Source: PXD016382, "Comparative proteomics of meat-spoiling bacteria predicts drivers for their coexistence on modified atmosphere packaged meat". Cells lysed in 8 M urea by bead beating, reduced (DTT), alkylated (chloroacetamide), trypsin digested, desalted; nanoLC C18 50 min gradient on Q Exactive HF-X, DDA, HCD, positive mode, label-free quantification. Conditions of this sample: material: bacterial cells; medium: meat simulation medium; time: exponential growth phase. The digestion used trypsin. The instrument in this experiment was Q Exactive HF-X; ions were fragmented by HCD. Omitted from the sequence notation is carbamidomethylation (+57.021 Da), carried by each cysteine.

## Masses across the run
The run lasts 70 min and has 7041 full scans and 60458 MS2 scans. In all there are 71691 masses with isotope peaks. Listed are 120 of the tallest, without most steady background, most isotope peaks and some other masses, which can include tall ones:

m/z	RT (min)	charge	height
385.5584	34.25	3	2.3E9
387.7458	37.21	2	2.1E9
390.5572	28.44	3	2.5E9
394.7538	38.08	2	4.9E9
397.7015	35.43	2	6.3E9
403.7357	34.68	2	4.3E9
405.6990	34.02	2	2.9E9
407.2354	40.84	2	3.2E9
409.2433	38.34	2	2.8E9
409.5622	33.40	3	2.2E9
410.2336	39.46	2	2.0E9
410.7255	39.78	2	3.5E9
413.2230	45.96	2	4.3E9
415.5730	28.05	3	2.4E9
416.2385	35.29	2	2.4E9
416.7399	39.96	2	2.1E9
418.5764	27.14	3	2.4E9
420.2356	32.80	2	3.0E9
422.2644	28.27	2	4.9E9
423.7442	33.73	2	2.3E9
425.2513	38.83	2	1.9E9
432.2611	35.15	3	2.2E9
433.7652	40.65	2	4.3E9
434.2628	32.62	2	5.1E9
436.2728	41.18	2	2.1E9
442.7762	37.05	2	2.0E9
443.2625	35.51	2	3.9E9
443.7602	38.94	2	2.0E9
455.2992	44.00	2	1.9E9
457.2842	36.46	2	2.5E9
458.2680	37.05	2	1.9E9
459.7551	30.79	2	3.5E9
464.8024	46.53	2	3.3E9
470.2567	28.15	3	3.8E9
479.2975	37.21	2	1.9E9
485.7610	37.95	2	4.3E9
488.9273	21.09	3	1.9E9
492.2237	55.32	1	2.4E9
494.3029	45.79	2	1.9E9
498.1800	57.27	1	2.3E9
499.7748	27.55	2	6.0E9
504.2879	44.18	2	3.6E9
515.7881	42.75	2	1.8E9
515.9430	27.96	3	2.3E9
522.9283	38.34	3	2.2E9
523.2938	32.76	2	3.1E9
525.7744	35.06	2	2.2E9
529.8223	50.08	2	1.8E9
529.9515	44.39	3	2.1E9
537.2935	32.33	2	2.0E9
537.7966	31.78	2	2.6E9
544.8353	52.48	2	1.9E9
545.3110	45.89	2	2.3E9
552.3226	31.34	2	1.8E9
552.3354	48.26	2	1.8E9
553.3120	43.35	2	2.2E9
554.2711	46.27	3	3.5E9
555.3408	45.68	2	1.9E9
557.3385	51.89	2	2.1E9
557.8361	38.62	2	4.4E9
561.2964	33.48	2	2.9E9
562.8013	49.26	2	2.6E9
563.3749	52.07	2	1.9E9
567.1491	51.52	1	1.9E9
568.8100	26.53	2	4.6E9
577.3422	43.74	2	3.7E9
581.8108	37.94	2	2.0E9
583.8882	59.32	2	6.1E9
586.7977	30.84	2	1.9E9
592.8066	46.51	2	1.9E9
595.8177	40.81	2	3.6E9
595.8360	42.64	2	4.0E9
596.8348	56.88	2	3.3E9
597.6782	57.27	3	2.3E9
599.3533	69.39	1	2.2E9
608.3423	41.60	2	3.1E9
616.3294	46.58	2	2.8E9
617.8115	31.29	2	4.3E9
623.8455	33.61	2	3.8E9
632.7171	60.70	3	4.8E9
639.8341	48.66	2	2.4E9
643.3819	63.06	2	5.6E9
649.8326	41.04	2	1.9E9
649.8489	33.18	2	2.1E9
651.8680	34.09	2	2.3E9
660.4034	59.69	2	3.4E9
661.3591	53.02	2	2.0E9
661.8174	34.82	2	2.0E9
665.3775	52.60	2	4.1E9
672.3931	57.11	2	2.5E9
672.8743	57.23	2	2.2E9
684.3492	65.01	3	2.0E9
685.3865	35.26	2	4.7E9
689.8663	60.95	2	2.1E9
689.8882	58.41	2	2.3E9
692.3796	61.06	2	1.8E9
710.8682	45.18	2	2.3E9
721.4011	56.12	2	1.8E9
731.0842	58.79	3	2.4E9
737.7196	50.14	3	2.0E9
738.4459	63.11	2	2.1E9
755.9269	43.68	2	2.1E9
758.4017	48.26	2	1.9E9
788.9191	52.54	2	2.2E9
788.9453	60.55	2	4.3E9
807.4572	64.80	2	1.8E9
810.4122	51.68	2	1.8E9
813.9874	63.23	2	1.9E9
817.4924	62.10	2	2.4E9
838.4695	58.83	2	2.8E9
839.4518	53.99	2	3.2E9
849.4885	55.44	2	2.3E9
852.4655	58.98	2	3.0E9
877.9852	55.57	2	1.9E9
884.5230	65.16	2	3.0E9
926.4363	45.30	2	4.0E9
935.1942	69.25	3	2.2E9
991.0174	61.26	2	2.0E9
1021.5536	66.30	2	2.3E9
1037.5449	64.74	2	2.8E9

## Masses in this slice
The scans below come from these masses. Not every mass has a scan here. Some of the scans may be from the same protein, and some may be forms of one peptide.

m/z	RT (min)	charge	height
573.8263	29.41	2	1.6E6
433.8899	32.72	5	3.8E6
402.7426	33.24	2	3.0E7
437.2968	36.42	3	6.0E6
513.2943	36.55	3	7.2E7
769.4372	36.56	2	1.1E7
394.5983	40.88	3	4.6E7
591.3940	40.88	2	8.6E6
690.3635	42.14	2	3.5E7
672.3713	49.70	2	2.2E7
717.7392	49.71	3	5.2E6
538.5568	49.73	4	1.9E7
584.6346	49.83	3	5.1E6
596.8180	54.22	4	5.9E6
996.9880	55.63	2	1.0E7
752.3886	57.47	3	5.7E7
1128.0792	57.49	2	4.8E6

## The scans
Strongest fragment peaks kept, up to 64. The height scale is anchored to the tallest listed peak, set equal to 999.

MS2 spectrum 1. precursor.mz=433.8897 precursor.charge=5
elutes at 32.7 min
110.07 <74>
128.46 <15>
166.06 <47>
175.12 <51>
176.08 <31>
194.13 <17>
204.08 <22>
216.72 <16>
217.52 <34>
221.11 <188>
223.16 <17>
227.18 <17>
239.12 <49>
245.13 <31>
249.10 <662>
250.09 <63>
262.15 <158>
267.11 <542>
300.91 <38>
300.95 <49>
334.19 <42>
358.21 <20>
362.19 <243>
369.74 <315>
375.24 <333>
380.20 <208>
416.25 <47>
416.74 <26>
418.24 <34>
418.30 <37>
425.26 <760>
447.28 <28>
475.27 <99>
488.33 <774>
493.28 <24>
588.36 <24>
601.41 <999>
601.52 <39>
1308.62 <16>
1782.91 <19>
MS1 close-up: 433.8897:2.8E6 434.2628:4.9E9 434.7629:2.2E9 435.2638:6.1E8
Fragment ions: none made
Peptide call: unassigned

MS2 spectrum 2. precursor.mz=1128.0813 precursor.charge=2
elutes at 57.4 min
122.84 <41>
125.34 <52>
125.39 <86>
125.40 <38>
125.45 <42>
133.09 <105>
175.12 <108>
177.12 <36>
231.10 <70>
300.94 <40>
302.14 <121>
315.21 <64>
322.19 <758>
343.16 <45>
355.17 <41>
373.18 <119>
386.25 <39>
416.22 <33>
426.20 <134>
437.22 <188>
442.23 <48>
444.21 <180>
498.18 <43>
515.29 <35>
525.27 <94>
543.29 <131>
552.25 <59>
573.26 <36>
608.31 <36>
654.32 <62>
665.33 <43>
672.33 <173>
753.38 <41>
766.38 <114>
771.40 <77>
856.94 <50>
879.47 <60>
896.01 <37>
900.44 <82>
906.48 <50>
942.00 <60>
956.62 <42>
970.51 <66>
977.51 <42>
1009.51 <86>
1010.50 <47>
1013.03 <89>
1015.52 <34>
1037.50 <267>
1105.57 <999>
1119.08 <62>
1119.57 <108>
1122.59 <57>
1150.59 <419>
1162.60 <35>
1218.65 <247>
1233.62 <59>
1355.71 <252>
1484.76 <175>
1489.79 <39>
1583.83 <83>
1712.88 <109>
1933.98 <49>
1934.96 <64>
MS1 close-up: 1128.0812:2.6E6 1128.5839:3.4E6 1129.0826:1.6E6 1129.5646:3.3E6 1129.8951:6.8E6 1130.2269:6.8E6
Fragment ions: 175.12 y1 | 231.10 b2 | 302.14 b3 | 322.19 y2 | 343.16 internal EAAA | 355.17 b4-H2O | 373.18 b4 | 416.22 a5 | 426.20 b5-H2O | 437.22 y3 | 444.21 b5 | 515.29 a6 | 525.27 b6-H2O | 543.29 b6 | 552.25 y4 | 654.32 b7-H2O | 665.33 y5 | 672.33 b7 | 766.38 y6 | 771.40 b8 | 856.94 y14++ | 879.47 y7 | 900.44 b9 | 906.48 y15++ | 942.00 y16++ | 977.51 y17++ | 1009.51 a10 | 1013.03 y18++ | 1037.50 b10 | 1105.57 y9 | 1119.08 precursor-H2O++ | 1119.57 precursor-NH3++ | 1122.59 a11 | 1150.59 b11 | 1218.65 y10 | 1355.71 y11 | 1484.76 y12 | 1489.79 b14 | 1583.83 y13 | 1712.88 y14
Peptide call: TEAAAVEVEHLPEITIDDFR - 99%
Protein: Methionine--tRNA ligase (metS, A0A1D2KGM5)

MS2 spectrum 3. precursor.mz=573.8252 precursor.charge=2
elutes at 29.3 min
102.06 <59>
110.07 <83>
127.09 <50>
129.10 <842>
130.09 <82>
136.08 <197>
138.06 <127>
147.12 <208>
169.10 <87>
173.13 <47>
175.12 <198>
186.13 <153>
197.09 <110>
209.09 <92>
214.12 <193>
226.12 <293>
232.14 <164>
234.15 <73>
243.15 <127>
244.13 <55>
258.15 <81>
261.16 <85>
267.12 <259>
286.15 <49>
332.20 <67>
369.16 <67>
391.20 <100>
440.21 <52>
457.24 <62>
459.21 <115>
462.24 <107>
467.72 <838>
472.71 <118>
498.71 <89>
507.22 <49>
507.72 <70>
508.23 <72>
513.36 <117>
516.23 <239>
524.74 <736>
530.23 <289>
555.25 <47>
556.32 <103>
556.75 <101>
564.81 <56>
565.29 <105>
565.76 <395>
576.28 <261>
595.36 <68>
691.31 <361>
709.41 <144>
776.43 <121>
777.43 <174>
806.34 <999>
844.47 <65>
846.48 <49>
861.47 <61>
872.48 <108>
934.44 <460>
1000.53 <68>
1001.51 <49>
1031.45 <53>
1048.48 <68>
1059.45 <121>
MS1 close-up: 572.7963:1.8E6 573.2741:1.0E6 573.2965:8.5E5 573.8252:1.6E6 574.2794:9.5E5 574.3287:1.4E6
Fragment ions: 102.06 a1 | 129.10 y1-H2O | 130.09 y1-NH3 | 136.08 Imm-Y | 147.12 y1 | 258.15 y2-NH3 | 286.15 b2 | 564.81 precursor-H2O++ | 595.36 b5 | 709.41 b6 | 844.47 y7-NH3 | 861.47 y7 | 872.48 b7 | 1000.53 b8
Peptide call: ERPLVNYQK - 90%
Protein: Uncharacterized protein (BTBSAS_90013, A0A1D2L5R7)

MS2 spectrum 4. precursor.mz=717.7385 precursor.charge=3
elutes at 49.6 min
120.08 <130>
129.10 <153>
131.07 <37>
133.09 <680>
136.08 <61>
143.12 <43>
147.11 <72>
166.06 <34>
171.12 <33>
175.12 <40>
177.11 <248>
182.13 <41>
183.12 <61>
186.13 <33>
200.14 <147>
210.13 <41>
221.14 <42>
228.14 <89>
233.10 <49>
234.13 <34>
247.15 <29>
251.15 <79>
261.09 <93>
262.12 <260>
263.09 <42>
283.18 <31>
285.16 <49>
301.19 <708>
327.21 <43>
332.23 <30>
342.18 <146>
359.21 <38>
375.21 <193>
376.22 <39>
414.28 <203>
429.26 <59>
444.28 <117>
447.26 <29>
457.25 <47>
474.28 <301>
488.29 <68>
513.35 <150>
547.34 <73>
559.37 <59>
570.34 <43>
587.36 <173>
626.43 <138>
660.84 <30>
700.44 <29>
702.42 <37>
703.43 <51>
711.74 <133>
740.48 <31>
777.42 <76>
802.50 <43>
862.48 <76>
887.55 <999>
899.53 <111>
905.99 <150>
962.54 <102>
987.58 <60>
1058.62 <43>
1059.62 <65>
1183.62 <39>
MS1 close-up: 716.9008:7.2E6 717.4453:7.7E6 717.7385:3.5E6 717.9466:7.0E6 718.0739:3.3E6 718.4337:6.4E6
Fragment ions: 129.10 y1-H2O | 136.08 Imm-Y | 147.11 y1 | 200.14 a2 | 210.13 b2-H2O | 228.14 b2 | 332.23 y3 | 711.74 precursor-H2O+++ | 777.42 y13++ | 862.48 y15++ | 899.53 y8 | 905.99 y16++ | 962.54 y17++
Peptide call: QVISGIAEYYKPEDLIGKK - 90%
Protein: Methionine--tRNA ligase (metS, A0A1D2KGM5)

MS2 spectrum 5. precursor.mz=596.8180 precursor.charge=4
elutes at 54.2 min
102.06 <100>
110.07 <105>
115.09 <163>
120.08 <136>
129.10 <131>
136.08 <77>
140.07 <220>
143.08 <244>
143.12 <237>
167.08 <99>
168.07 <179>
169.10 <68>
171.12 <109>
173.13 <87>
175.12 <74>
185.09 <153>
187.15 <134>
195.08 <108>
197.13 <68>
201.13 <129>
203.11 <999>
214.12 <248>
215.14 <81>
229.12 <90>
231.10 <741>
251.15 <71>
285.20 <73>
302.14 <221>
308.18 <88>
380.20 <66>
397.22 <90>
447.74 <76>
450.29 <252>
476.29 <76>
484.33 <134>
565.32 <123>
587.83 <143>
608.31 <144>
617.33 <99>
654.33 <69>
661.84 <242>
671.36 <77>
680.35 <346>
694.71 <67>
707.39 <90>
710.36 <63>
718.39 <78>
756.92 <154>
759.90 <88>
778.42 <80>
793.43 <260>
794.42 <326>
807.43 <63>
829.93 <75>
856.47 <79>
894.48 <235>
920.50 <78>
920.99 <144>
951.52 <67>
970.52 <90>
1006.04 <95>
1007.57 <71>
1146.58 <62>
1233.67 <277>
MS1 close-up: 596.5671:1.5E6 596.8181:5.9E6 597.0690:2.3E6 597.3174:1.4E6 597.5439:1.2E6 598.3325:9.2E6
Fragment ions: 102.06 Imm-E | 110.07 Imm-H | 115.09 internal AA-CO | 120.08 Imm-F | 129.10 y1-H2O | 143.08 internal AA | 143.12 internal AV-CO | 171.12 internal AV | 187.15 internal IT-CO | 197.13 internal IT-H2O | 201.13 internal VE-CO | 203.11 a2 | 214.12 internal AAA | 215.14 internal IT | 229.12 internal VE | 231.10 b2 | 251.15 internal HL | 302.14 b3 | 380.20 internal EHL | 397.22 y6++ | 447.74 y7++ | 450.29 y3 | 565.32 y4 | 617.33 y10++ | 680.35 y5 | 694.71 y18+++ | 718.39 y19+++ | 793.43 y6 | 856.47 y14++ | 894.48 y7 | 920.99 y15++ | 970.52 y16++ | 1006.04 y17++ | 1007.57 y8 | 1233.67 y10
Peptide call: TEAAAVEVEHLPEITIDDFRK at M+1 - 99%
Protein: Methionine--tRNA ligase (metS, A0A1D2KGM5)

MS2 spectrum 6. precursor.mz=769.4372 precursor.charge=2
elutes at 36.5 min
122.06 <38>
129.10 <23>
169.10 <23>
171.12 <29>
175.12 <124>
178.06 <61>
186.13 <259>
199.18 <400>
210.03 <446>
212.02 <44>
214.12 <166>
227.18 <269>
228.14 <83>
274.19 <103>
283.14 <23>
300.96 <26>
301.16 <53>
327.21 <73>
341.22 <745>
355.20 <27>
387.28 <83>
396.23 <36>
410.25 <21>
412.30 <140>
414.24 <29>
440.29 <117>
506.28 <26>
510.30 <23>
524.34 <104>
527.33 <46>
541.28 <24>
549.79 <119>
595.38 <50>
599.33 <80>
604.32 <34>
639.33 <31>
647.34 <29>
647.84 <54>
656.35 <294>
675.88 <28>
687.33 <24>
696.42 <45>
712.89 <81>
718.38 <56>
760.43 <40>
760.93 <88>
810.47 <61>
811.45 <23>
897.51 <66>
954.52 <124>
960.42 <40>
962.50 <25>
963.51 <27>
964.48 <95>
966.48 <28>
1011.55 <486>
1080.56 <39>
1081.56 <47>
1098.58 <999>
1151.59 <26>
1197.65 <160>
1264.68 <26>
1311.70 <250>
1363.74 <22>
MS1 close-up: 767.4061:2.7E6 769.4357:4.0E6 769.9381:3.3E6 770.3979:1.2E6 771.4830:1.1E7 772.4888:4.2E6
Fragment ions: 175.12 y1 | 186.13 internal NV-CO | 199.18 a2 | 214.12 internal NV | 227.18 b2 | 228.14 internal IN | 274.19 y2 | 283.14 internal NVS-H2O | 301.16 internal NVS | 327.21 internal INV | 341.22 b3 | 387.28 y3 | 412.30 a4 | 414.24 internal INVS | 440.29 b4 | 506.28 y10++ | 510.30 b5-NH3 | 524.34 y4 | 527.33 b5 | 541.28 y11-NH3++ | 549.79 y11++ | 595.38 y5 | 599.33 y12++ | 647.34 y13-H2O++ | 647.84 y13-NH3++ | 656.35 y13++ | 696.42 y6 | 712.89 y14++ | 760.43 precursor-H2O++ | 760.93 precursor-NH3++ | 810.47 y7 | 897.51 y8 | 954.52 y9 | 1011.55 y10 | 1080.56 y11-H2O | 1081.56 y11-NH3 | 1098.58 y11 | 1151.59 b12 | 1197.65 y12 | 1264.68 b13 | 1311.70 y13
Peptide call: IINVSGGSNTAHIVR - 99%
Protein: Hydrolase (BTBSAS_300013, A0A1D2KFI1)

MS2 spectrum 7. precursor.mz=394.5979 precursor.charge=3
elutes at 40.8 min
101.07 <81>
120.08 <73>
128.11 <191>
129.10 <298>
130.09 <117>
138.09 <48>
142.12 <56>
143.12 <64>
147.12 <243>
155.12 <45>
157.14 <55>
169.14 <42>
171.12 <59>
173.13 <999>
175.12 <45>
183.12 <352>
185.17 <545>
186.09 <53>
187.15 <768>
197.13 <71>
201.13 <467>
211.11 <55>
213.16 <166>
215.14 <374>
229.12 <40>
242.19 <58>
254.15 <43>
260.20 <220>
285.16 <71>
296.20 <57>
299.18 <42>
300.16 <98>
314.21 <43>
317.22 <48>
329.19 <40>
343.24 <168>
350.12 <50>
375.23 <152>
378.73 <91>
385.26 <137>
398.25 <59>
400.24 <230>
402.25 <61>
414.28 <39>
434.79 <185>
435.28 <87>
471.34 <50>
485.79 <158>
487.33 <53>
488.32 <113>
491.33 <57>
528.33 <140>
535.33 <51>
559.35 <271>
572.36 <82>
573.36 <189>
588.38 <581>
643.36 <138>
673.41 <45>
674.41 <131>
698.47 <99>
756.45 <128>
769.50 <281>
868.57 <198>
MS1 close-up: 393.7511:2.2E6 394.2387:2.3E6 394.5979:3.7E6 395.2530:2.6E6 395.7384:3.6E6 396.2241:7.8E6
Fragment ions: 129.10 y1-H2O | 130.09 y1-NH3 | 147.12 y1 | 173.13 a2 | 183.12 b2-H2O | 201.13 b2 | 285.16 internal VAN | 296.20 b3-H2O | 299.18 internal ANL | 314.21 b3 | 343.24 y3 | 385.26 y7++ | 398.25 internal IVAN | 434.79 y8++ | 471.34 y4 | 491.33 y9++ | 698.47 y6 | 769.50 y7 | 868.57 y8
Peptide call: VTIVANLKPVK - 99%
Protein: Methionine--tRNA ligase (metS, A0A1D2KGM5)

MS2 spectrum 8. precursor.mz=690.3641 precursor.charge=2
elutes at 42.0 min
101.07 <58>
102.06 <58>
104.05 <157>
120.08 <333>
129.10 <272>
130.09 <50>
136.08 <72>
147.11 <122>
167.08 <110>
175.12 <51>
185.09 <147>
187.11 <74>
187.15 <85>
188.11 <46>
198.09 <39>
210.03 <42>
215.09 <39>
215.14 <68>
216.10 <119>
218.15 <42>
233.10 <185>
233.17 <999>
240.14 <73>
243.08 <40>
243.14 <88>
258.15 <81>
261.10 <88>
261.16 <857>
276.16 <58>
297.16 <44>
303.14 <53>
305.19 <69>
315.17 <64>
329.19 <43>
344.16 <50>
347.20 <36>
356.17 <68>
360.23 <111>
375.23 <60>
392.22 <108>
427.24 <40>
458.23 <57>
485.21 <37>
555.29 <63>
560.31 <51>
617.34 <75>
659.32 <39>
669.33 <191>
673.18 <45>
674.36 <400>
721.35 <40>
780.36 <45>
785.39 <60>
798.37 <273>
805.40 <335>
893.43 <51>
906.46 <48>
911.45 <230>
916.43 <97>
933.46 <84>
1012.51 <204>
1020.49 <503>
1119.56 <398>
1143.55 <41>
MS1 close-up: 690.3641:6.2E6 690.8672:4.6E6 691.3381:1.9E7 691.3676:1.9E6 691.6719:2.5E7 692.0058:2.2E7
Fragment ions: 101.07 Imm-Q | 102.06 Imm-E | 104.05 Imm-M | 120.08 Imm-F | 129.10 y1-H2O | 130.09 y1-NH3 | 147.11 y1 | 187.11 internal VS | 188.11 internal SQ-CO | 198.09 internal SQ-H2O | 216.10 internal SQ | 233.17 a2 | 258.15 y2-H2O | 261.16 b2 | 276.16 y2 | 297.16 internal VSQ-H2O | 315.17 internal VSQ | 360.23 b3 | 375.23 y3 | 458.23 y9-H2O++ | 560.31 y5 | 617.34 y6 | 674.36 y7 | 805.40 y8 | 916.43 y9-NH3 | 933.46 y9 | 1020.49 y10 | 1119.56 y11
Peptide call: FIVSQMGGGQVEK - 99%
Protein: Methionine--tRNA ligase (metS, A0A1D2KGM5)
Likely co-fragmented peptide: EMLEKPNSMTLENYSSAK (3+, m/z 691.33): 218.15 y2 | 261.10 b2 | 305.19 y3 | 392.22 y4 | 555.29 y5 | 669.33 y6 | 798.37 y7 | 911.45 y8 | 1012.51 y9 | 1143.55 y10

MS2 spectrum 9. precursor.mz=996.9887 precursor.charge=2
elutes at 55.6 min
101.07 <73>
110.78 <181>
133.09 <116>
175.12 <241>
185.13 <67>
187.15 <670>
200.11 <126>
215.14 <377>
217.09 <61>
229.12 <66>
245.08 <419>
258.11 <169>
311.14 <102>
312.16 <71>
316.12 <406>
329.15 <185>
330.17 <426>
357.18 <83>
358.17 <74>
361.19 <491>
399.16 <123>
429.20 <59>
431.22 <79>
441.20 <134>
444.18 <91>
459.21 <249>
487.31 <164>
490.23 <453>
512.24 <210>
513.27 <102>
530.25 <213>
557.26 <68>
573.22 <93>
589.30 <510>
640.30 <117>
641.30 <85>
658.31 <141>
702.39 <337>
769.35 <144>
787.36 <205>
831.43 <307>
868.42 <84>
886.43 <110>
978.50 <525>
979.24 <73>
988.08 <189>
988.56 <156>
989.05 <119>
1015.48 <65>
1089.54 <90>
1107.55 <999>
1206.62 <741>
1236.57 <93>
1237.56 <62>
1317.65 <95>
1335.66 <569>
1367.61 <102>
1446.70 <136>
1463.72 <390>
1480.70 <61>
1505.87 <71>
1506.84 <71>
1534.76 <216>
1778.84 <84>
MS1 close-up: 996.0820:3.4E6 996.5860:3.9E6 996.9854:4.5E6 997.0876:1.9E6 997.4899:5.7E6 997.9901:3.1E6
Fragment ions: 101.07 Imm-Q | 175.12 y1 | 187.15 a2 | 200.11 internal AQ | 215.14 b2 | 217.09 internal DE-CO | 229.12 internal LD | 245.08 internal DE | 258.11 internal QE | 311.14 internal EAQ-H2O | 312.16 b3-H2O | 316.12 internal DEA | 329.15 internal EAQ | 330.17 b3 | 357.18 internal QEV | 358.17 internal LDE | 361.19 y3 | 429.20 internal LDEA | 431.22 a4 | 441.20 b4-H2O | 444.18 internal DEAQ | 459.21 b4 | 490.23 y4 | 512.24 b5-H2O | 530.25 b5 | 589.30 y5 | 640.30 b6-H2O | 658.31 b6 | 702.39 y6 | 769.35 b7-H2O | 787.36 b7 | 831.43 y7 | 868.42 b8-H2O | 886.43 b8 | 978.50 y8 | 1015.48 b9 | 1089.54 y9-H2O | 1107.55 y9 | 1206.62 y10 | 1317.65 y11-H2O | 1335.66 y11 | 1446.70 y12-NH3 | 1463.72 y12 | 1534.76 y13 | 1778.84 y15
Peptide call: TLDEAQEVEFEIVEGER - 99%
Protein: Cold-shock protein (cspD, A0A1D2KZ16)

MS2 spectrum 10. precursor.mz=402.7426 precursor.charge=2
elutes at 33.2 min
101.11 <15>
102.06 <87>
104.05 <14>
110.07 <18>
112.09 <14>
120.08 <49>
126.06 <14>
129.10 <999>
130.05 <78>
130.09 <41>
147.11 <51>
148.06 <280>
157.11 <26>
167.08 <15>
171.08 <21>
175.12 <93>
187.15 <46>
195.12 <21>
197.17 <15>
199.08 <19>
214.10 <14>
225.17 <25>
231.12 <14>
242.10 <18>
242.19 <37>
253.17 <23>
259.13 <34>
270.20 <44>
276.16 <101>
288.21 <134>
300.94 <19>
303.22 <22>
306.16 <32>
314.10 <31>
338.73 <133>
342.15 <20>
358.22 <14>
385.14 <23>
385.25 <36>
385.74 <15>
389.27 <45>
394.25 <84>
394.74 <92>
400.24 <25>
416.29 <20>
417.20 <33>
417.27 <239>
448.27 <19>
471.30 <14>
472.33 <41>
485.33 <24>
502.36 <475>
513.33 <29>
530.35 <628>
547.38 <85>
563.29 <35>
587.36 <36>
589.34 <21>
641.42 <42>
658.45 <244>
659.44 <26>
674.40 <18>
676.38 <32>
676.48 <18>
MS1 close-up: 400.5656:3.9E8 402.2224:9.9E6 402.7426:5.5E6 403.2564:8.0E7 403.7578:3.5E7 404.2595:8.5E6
Fragment ions: 101.11 a1 | 104.05 Imm-M | 129.10 y1-H2O | 130.09 y1-NH3 | 147.11 y1 | 242.19 b2 | 448.27 y4 | 563.29 y5 | 676.38 y6
Peptide call: KLDMGIK - 85%
Protein: Hydrolase (BTBSAS_300013, A0A1D2KFI1)

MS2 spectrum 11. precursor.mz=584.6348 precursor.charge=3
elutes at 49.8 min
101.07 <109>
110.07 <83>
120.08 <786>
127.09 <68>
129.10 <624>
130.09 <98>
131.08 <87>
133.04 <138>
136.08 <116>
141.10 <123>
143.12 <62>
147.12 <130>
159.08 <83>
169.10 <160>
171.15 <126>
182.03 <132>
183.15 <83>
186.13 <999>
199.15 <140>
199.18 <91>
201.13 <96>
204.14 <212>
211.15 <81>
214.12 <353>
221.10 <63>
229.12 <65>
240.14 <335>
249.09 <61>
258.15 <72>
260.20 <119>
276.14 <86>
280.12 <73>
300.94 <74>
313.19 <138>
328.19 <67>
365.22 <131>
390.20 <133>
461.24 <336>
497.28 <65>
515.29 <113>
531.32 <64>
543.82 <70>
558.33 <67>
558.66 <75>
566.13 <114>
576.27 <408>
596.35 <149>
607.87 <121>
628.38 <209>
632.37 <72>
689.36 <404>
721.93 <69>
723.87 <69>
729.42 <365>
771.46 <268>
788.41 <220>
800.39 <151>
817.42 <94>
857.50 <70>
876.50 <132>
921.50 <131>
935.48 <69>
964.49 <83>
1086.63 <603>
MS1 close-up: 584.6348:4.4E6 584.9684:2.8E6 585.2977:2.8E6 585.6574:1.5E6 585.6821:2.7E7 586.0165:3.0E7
Fragment ions: 101.07 Imm-Q | 120.08 Imm-F | 129.10 y1-H2O | 130.09 y1-NH3 | 131.08 a2 | 133.04 Imm-C(cam) | 147.12 y1 | 159.08 b2 | 186.13 y2-H2O | 204.14 y2 | 258.15 b5++ | 390.20 y4 | 461.24 y5 | 497.28 b5-H2O | 515.29 b5 | 576.27 y6 | 628.38 b6 | 689.36 y7 | 788.41 b7 | 800.39 y8-NH3 | 817.42 y8 | 935.48 b8 | 964.49 y9
Peptide call: GTDKLLCFQLDAGEGK - 99%
Protein: Methionine--tRNA ligase (metS, A0A1D2KGM5)

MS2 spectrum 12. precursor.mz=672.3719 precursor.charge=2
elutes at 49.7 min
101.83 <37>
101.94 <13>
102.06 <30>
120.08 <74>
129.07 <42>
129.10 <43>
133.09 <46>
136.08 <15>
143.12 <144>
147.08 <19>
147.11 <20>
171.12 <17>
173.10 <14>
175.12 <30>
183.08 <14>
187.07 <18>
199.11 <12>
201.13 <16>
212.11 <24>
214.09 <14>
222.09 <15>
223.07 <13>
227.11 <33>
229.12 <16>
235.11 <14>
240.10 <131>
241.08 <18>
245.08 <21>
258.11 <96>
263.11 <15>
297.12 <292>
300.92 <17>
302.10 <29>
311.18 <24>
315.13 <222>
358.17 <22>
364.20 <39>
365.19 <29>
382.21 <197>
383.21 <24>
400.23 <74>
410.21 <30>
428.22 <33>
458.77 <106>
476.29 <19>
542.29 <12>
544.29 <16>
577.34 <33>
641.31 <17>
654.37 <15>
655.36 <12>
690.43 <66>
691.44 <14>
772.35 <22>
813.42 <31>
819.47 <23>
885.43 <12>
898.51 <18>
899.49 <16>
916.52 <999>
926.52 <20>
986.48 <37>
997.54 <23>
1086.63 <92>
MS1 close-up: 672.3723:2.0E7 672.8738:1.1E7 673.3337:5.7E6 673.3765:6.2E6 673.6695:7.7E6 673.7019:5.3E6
Fragment ions: 102.06 a1 | 143.12 internal GI-CO | 171.12 internal GI | 175.12 y1 | 199.11 internal PE-CO | 227.11 internal PE | 240.10 b2-H2O | 258.11 b2 | 297.12 b3-H2O | 315.13 b3 | 400.23 a4 | 410.21 b4-H2O | 428.22 b4 | 458.77 y8++ | 476.29 y4 | 577.34 y5 | 690.43 y6 | 819.47 y7 | 898.51 y8-H2O | 916.52 y8 | 1086.63 y10
Peptide call: EQGIPELTSTLR - 99%
Protein: Hydrolase (BTBSAS_300013, A0A1D2KFI1)
Likely co-fragmented peptide: EAGVTIMYMAEK (2+, m/z 671.83): 147.11 y1 | 641.31 y5 | 772.35 y6 | 885.43 y7 | 986.48 y8

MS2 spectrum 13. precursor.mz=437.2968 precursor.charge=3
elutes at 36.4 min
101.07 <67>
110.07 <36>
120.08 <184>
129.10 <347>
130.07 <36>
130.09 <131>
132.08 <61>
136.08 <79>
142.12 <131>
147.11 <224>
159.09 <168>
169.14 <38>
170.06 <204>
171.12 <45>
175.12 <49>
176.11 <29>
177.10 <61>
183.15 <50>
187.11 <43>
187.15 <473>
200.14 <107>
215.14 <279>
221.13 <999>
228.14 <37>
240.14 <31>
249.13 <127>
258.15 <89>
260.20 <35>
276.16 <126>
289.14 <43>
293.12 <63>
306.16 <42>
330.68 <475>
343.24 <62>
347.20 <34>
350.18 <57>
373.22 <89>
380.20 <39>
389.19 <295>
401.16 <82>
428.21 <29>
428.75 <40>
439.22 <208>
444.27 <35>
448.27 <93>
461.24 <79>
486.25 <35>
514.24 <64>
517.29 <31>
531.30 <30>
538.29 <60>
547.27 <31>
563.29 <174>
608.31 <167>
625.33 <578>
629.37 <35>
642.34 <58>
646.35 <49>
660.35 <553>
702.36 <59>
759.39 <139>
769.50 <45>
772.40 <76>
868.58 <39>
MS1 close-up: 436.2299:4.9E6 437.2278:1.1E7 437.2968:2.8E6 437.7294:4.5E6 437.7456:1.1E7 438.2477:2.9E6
Relative to scan 7, the neutral mass is about 128.10 Da heavier. Recurring here: that scan's y1, y3 and y7.
Fragment ions: 130.09 y1-NH3 | 147.11 y1 | 343.24 y3 | 769.50 y7
Peptide call: KVTIVANLKPVK - 90%
Protein: Methionine--tRNA ligase (metS, A0A1D2KGM5)

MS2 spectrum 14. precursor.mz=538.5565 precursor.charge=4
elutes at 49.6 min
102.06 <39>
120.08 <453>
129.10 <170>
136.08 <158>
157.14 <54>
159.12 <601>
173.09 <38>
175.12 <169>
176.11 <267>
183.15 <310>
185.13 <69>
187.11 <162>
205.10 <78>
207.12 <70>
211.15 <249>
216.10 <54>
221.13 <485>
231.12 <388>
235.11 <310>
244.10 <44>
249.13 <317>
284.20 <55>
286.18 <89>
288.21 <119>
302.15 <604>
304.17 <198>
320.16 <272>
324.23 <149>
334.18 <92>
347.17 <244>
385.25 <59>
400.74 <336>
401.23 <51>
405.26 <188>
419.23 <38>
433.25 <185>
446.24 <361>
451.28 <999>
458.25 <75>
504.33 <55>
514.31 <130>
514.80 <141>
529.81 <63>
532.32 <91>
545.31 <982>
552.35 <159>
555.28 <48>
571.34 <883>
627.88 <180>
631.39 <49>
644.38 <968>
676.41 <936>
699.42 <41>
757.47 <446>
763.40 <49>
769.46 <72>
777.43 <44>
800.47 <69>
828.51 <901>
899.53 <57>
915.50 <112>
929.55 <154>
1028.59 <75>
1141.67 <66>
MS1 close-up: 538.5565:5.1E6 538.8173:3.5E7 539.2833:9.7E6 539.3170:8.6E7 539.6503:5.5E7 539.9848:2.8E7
Fragment ions: 136.08 Imm-Y | 514.31 y9++ | 777.43 y13++ | 899.53 y8
Peptide call: QVISGIAEYYKPEDLIGKK - 60%
Protein: Methionine--tRNA ligase (metS, A0A1D2KGM5), if the peptide is right

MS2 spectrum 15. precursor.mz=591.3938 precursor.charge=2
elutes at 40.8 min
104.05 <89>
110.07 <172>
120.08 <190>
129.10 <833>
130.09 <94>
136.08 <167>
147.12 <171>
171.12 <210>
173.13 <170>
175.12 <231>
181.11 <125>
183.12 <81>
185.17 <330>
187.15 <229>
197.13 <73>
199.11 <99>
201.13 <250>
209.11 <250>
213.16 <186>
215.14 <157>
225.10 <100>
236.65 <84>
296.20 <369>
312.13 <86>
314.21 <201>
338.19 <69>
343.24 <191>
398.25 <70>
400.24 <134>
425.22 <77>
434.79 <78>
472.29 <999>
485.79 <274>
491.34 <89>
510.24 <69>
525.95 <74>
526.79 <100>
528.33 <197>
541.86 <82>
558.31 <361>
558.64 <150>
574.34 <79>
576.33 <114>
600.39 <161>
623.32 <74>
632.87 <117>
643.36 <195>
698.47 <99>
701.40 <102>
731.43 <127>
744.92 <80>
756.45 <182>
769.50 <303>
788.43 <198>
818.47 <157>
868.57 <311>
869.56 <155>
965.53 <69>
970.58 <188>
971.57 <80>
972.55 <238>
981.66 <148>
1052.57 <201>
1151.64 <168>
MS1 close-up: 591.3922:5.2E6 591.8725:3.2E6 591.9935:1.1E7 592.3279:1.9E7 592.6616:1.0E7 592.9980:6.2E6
The same neutral mass as scan 7, in a different charge state and at about the same time. Shared peaks include that scan's b3, y1, y3, y6, y7, y8, y8++ and y9++.
Fragment ions: 129.10 y1-H2O | 130.09 y1-NH3 | 147.12 y1 | 173.13 a2 | 183.12 b2-H2O | 201.13 b2 | 296.20 b3-H2O | 314.21 b3 | 343.24 y3 | 398.25 internal IVAN | 434.79 y8++ | 491.34 y9++ | 541.86 y10++ | 698.47 y6 | 769.50 y7 | 868.57 y8 | 981.66 y9
Peptide call: VTIVANLKPVK - 99%
Protein: Methionine--tRNA ligase (metS, A0A1D2KGM5)
Likely co-fragmented peptide: TPSSHIVSFSMKPVTR (3+, m/z 591.99): 175.12 y1 | 199.11 b2 | 472.29 y4 | 510.24 b5 | 600.39 y5 | 731.43 y6 | 818.47 y7 | 965.53 y8 | 1052.57 y9 | 1151.64 y10

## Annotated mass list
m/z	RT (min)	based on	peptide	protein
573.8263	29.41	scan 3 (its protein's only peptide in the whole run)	ERPLVNYQK	Uncharacterized protein (A0A1D2L5R7) (rests on one peptide)
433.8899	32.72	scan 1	unknown	-
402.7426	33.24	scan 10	KLDMGIK	Hydrolase (A0A1D2KFI1)
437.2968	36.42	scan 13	KVTIVANLKPVK	metS
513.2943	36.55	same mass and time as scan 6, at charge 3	IINVSGGSNTAHIVR	Hydrolase (A0A1D2KFI1)
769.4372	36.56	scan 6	IINVSGGSNTAHIVR	Hydrolase (A0A1D2KFI1)
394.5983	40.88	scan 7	VTIVANLKPVK	metS
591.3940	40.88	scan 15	VTIVANLKPVK	metS
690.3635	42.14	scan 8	FIVSQMGGGQVEK	metS
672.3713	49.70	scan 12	EQGIPELTSTLR	Hydrolase (A0A1D2KFI1)
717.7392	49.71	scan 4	QVISGIAEYYKPEDLIGKK	metS
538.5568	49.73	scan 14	QVISGIAEYYKPEDLIGKK (uncertain)	metS, if the peptide is right
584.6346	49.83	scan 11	GTDKLLCFQLDAGEGK	metS
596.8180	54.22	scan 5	TEAAAVEVEHLPEITIDDFRK at M+1	metS
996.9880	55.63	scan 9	TLDEAQEVEFEIVEGER	cspD
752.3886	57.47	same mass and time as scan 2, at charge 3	TEAAAVEVEHLPEITIDDFR	metS
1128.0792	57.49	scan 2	TEAAAVEVEHLPEITIDDFR	metS

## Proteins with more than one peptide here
- Scans 2, 4, 5, 7, 8, 11, 13 and 15: 7 peptides of Methionine--tRNA ligase (metS, A0A1D2KGM5). These scans cover residues 533-566, 582-597 and 600-629 of its 664 residues. Scan 14 may belong here too.
- Scans 6, 10 and 12: 3 peptides of Hydrolase (BTBSAS_300013, A0A1D2KFI1). These scans cover residues 6-17 and 149-170 of its 234 residues.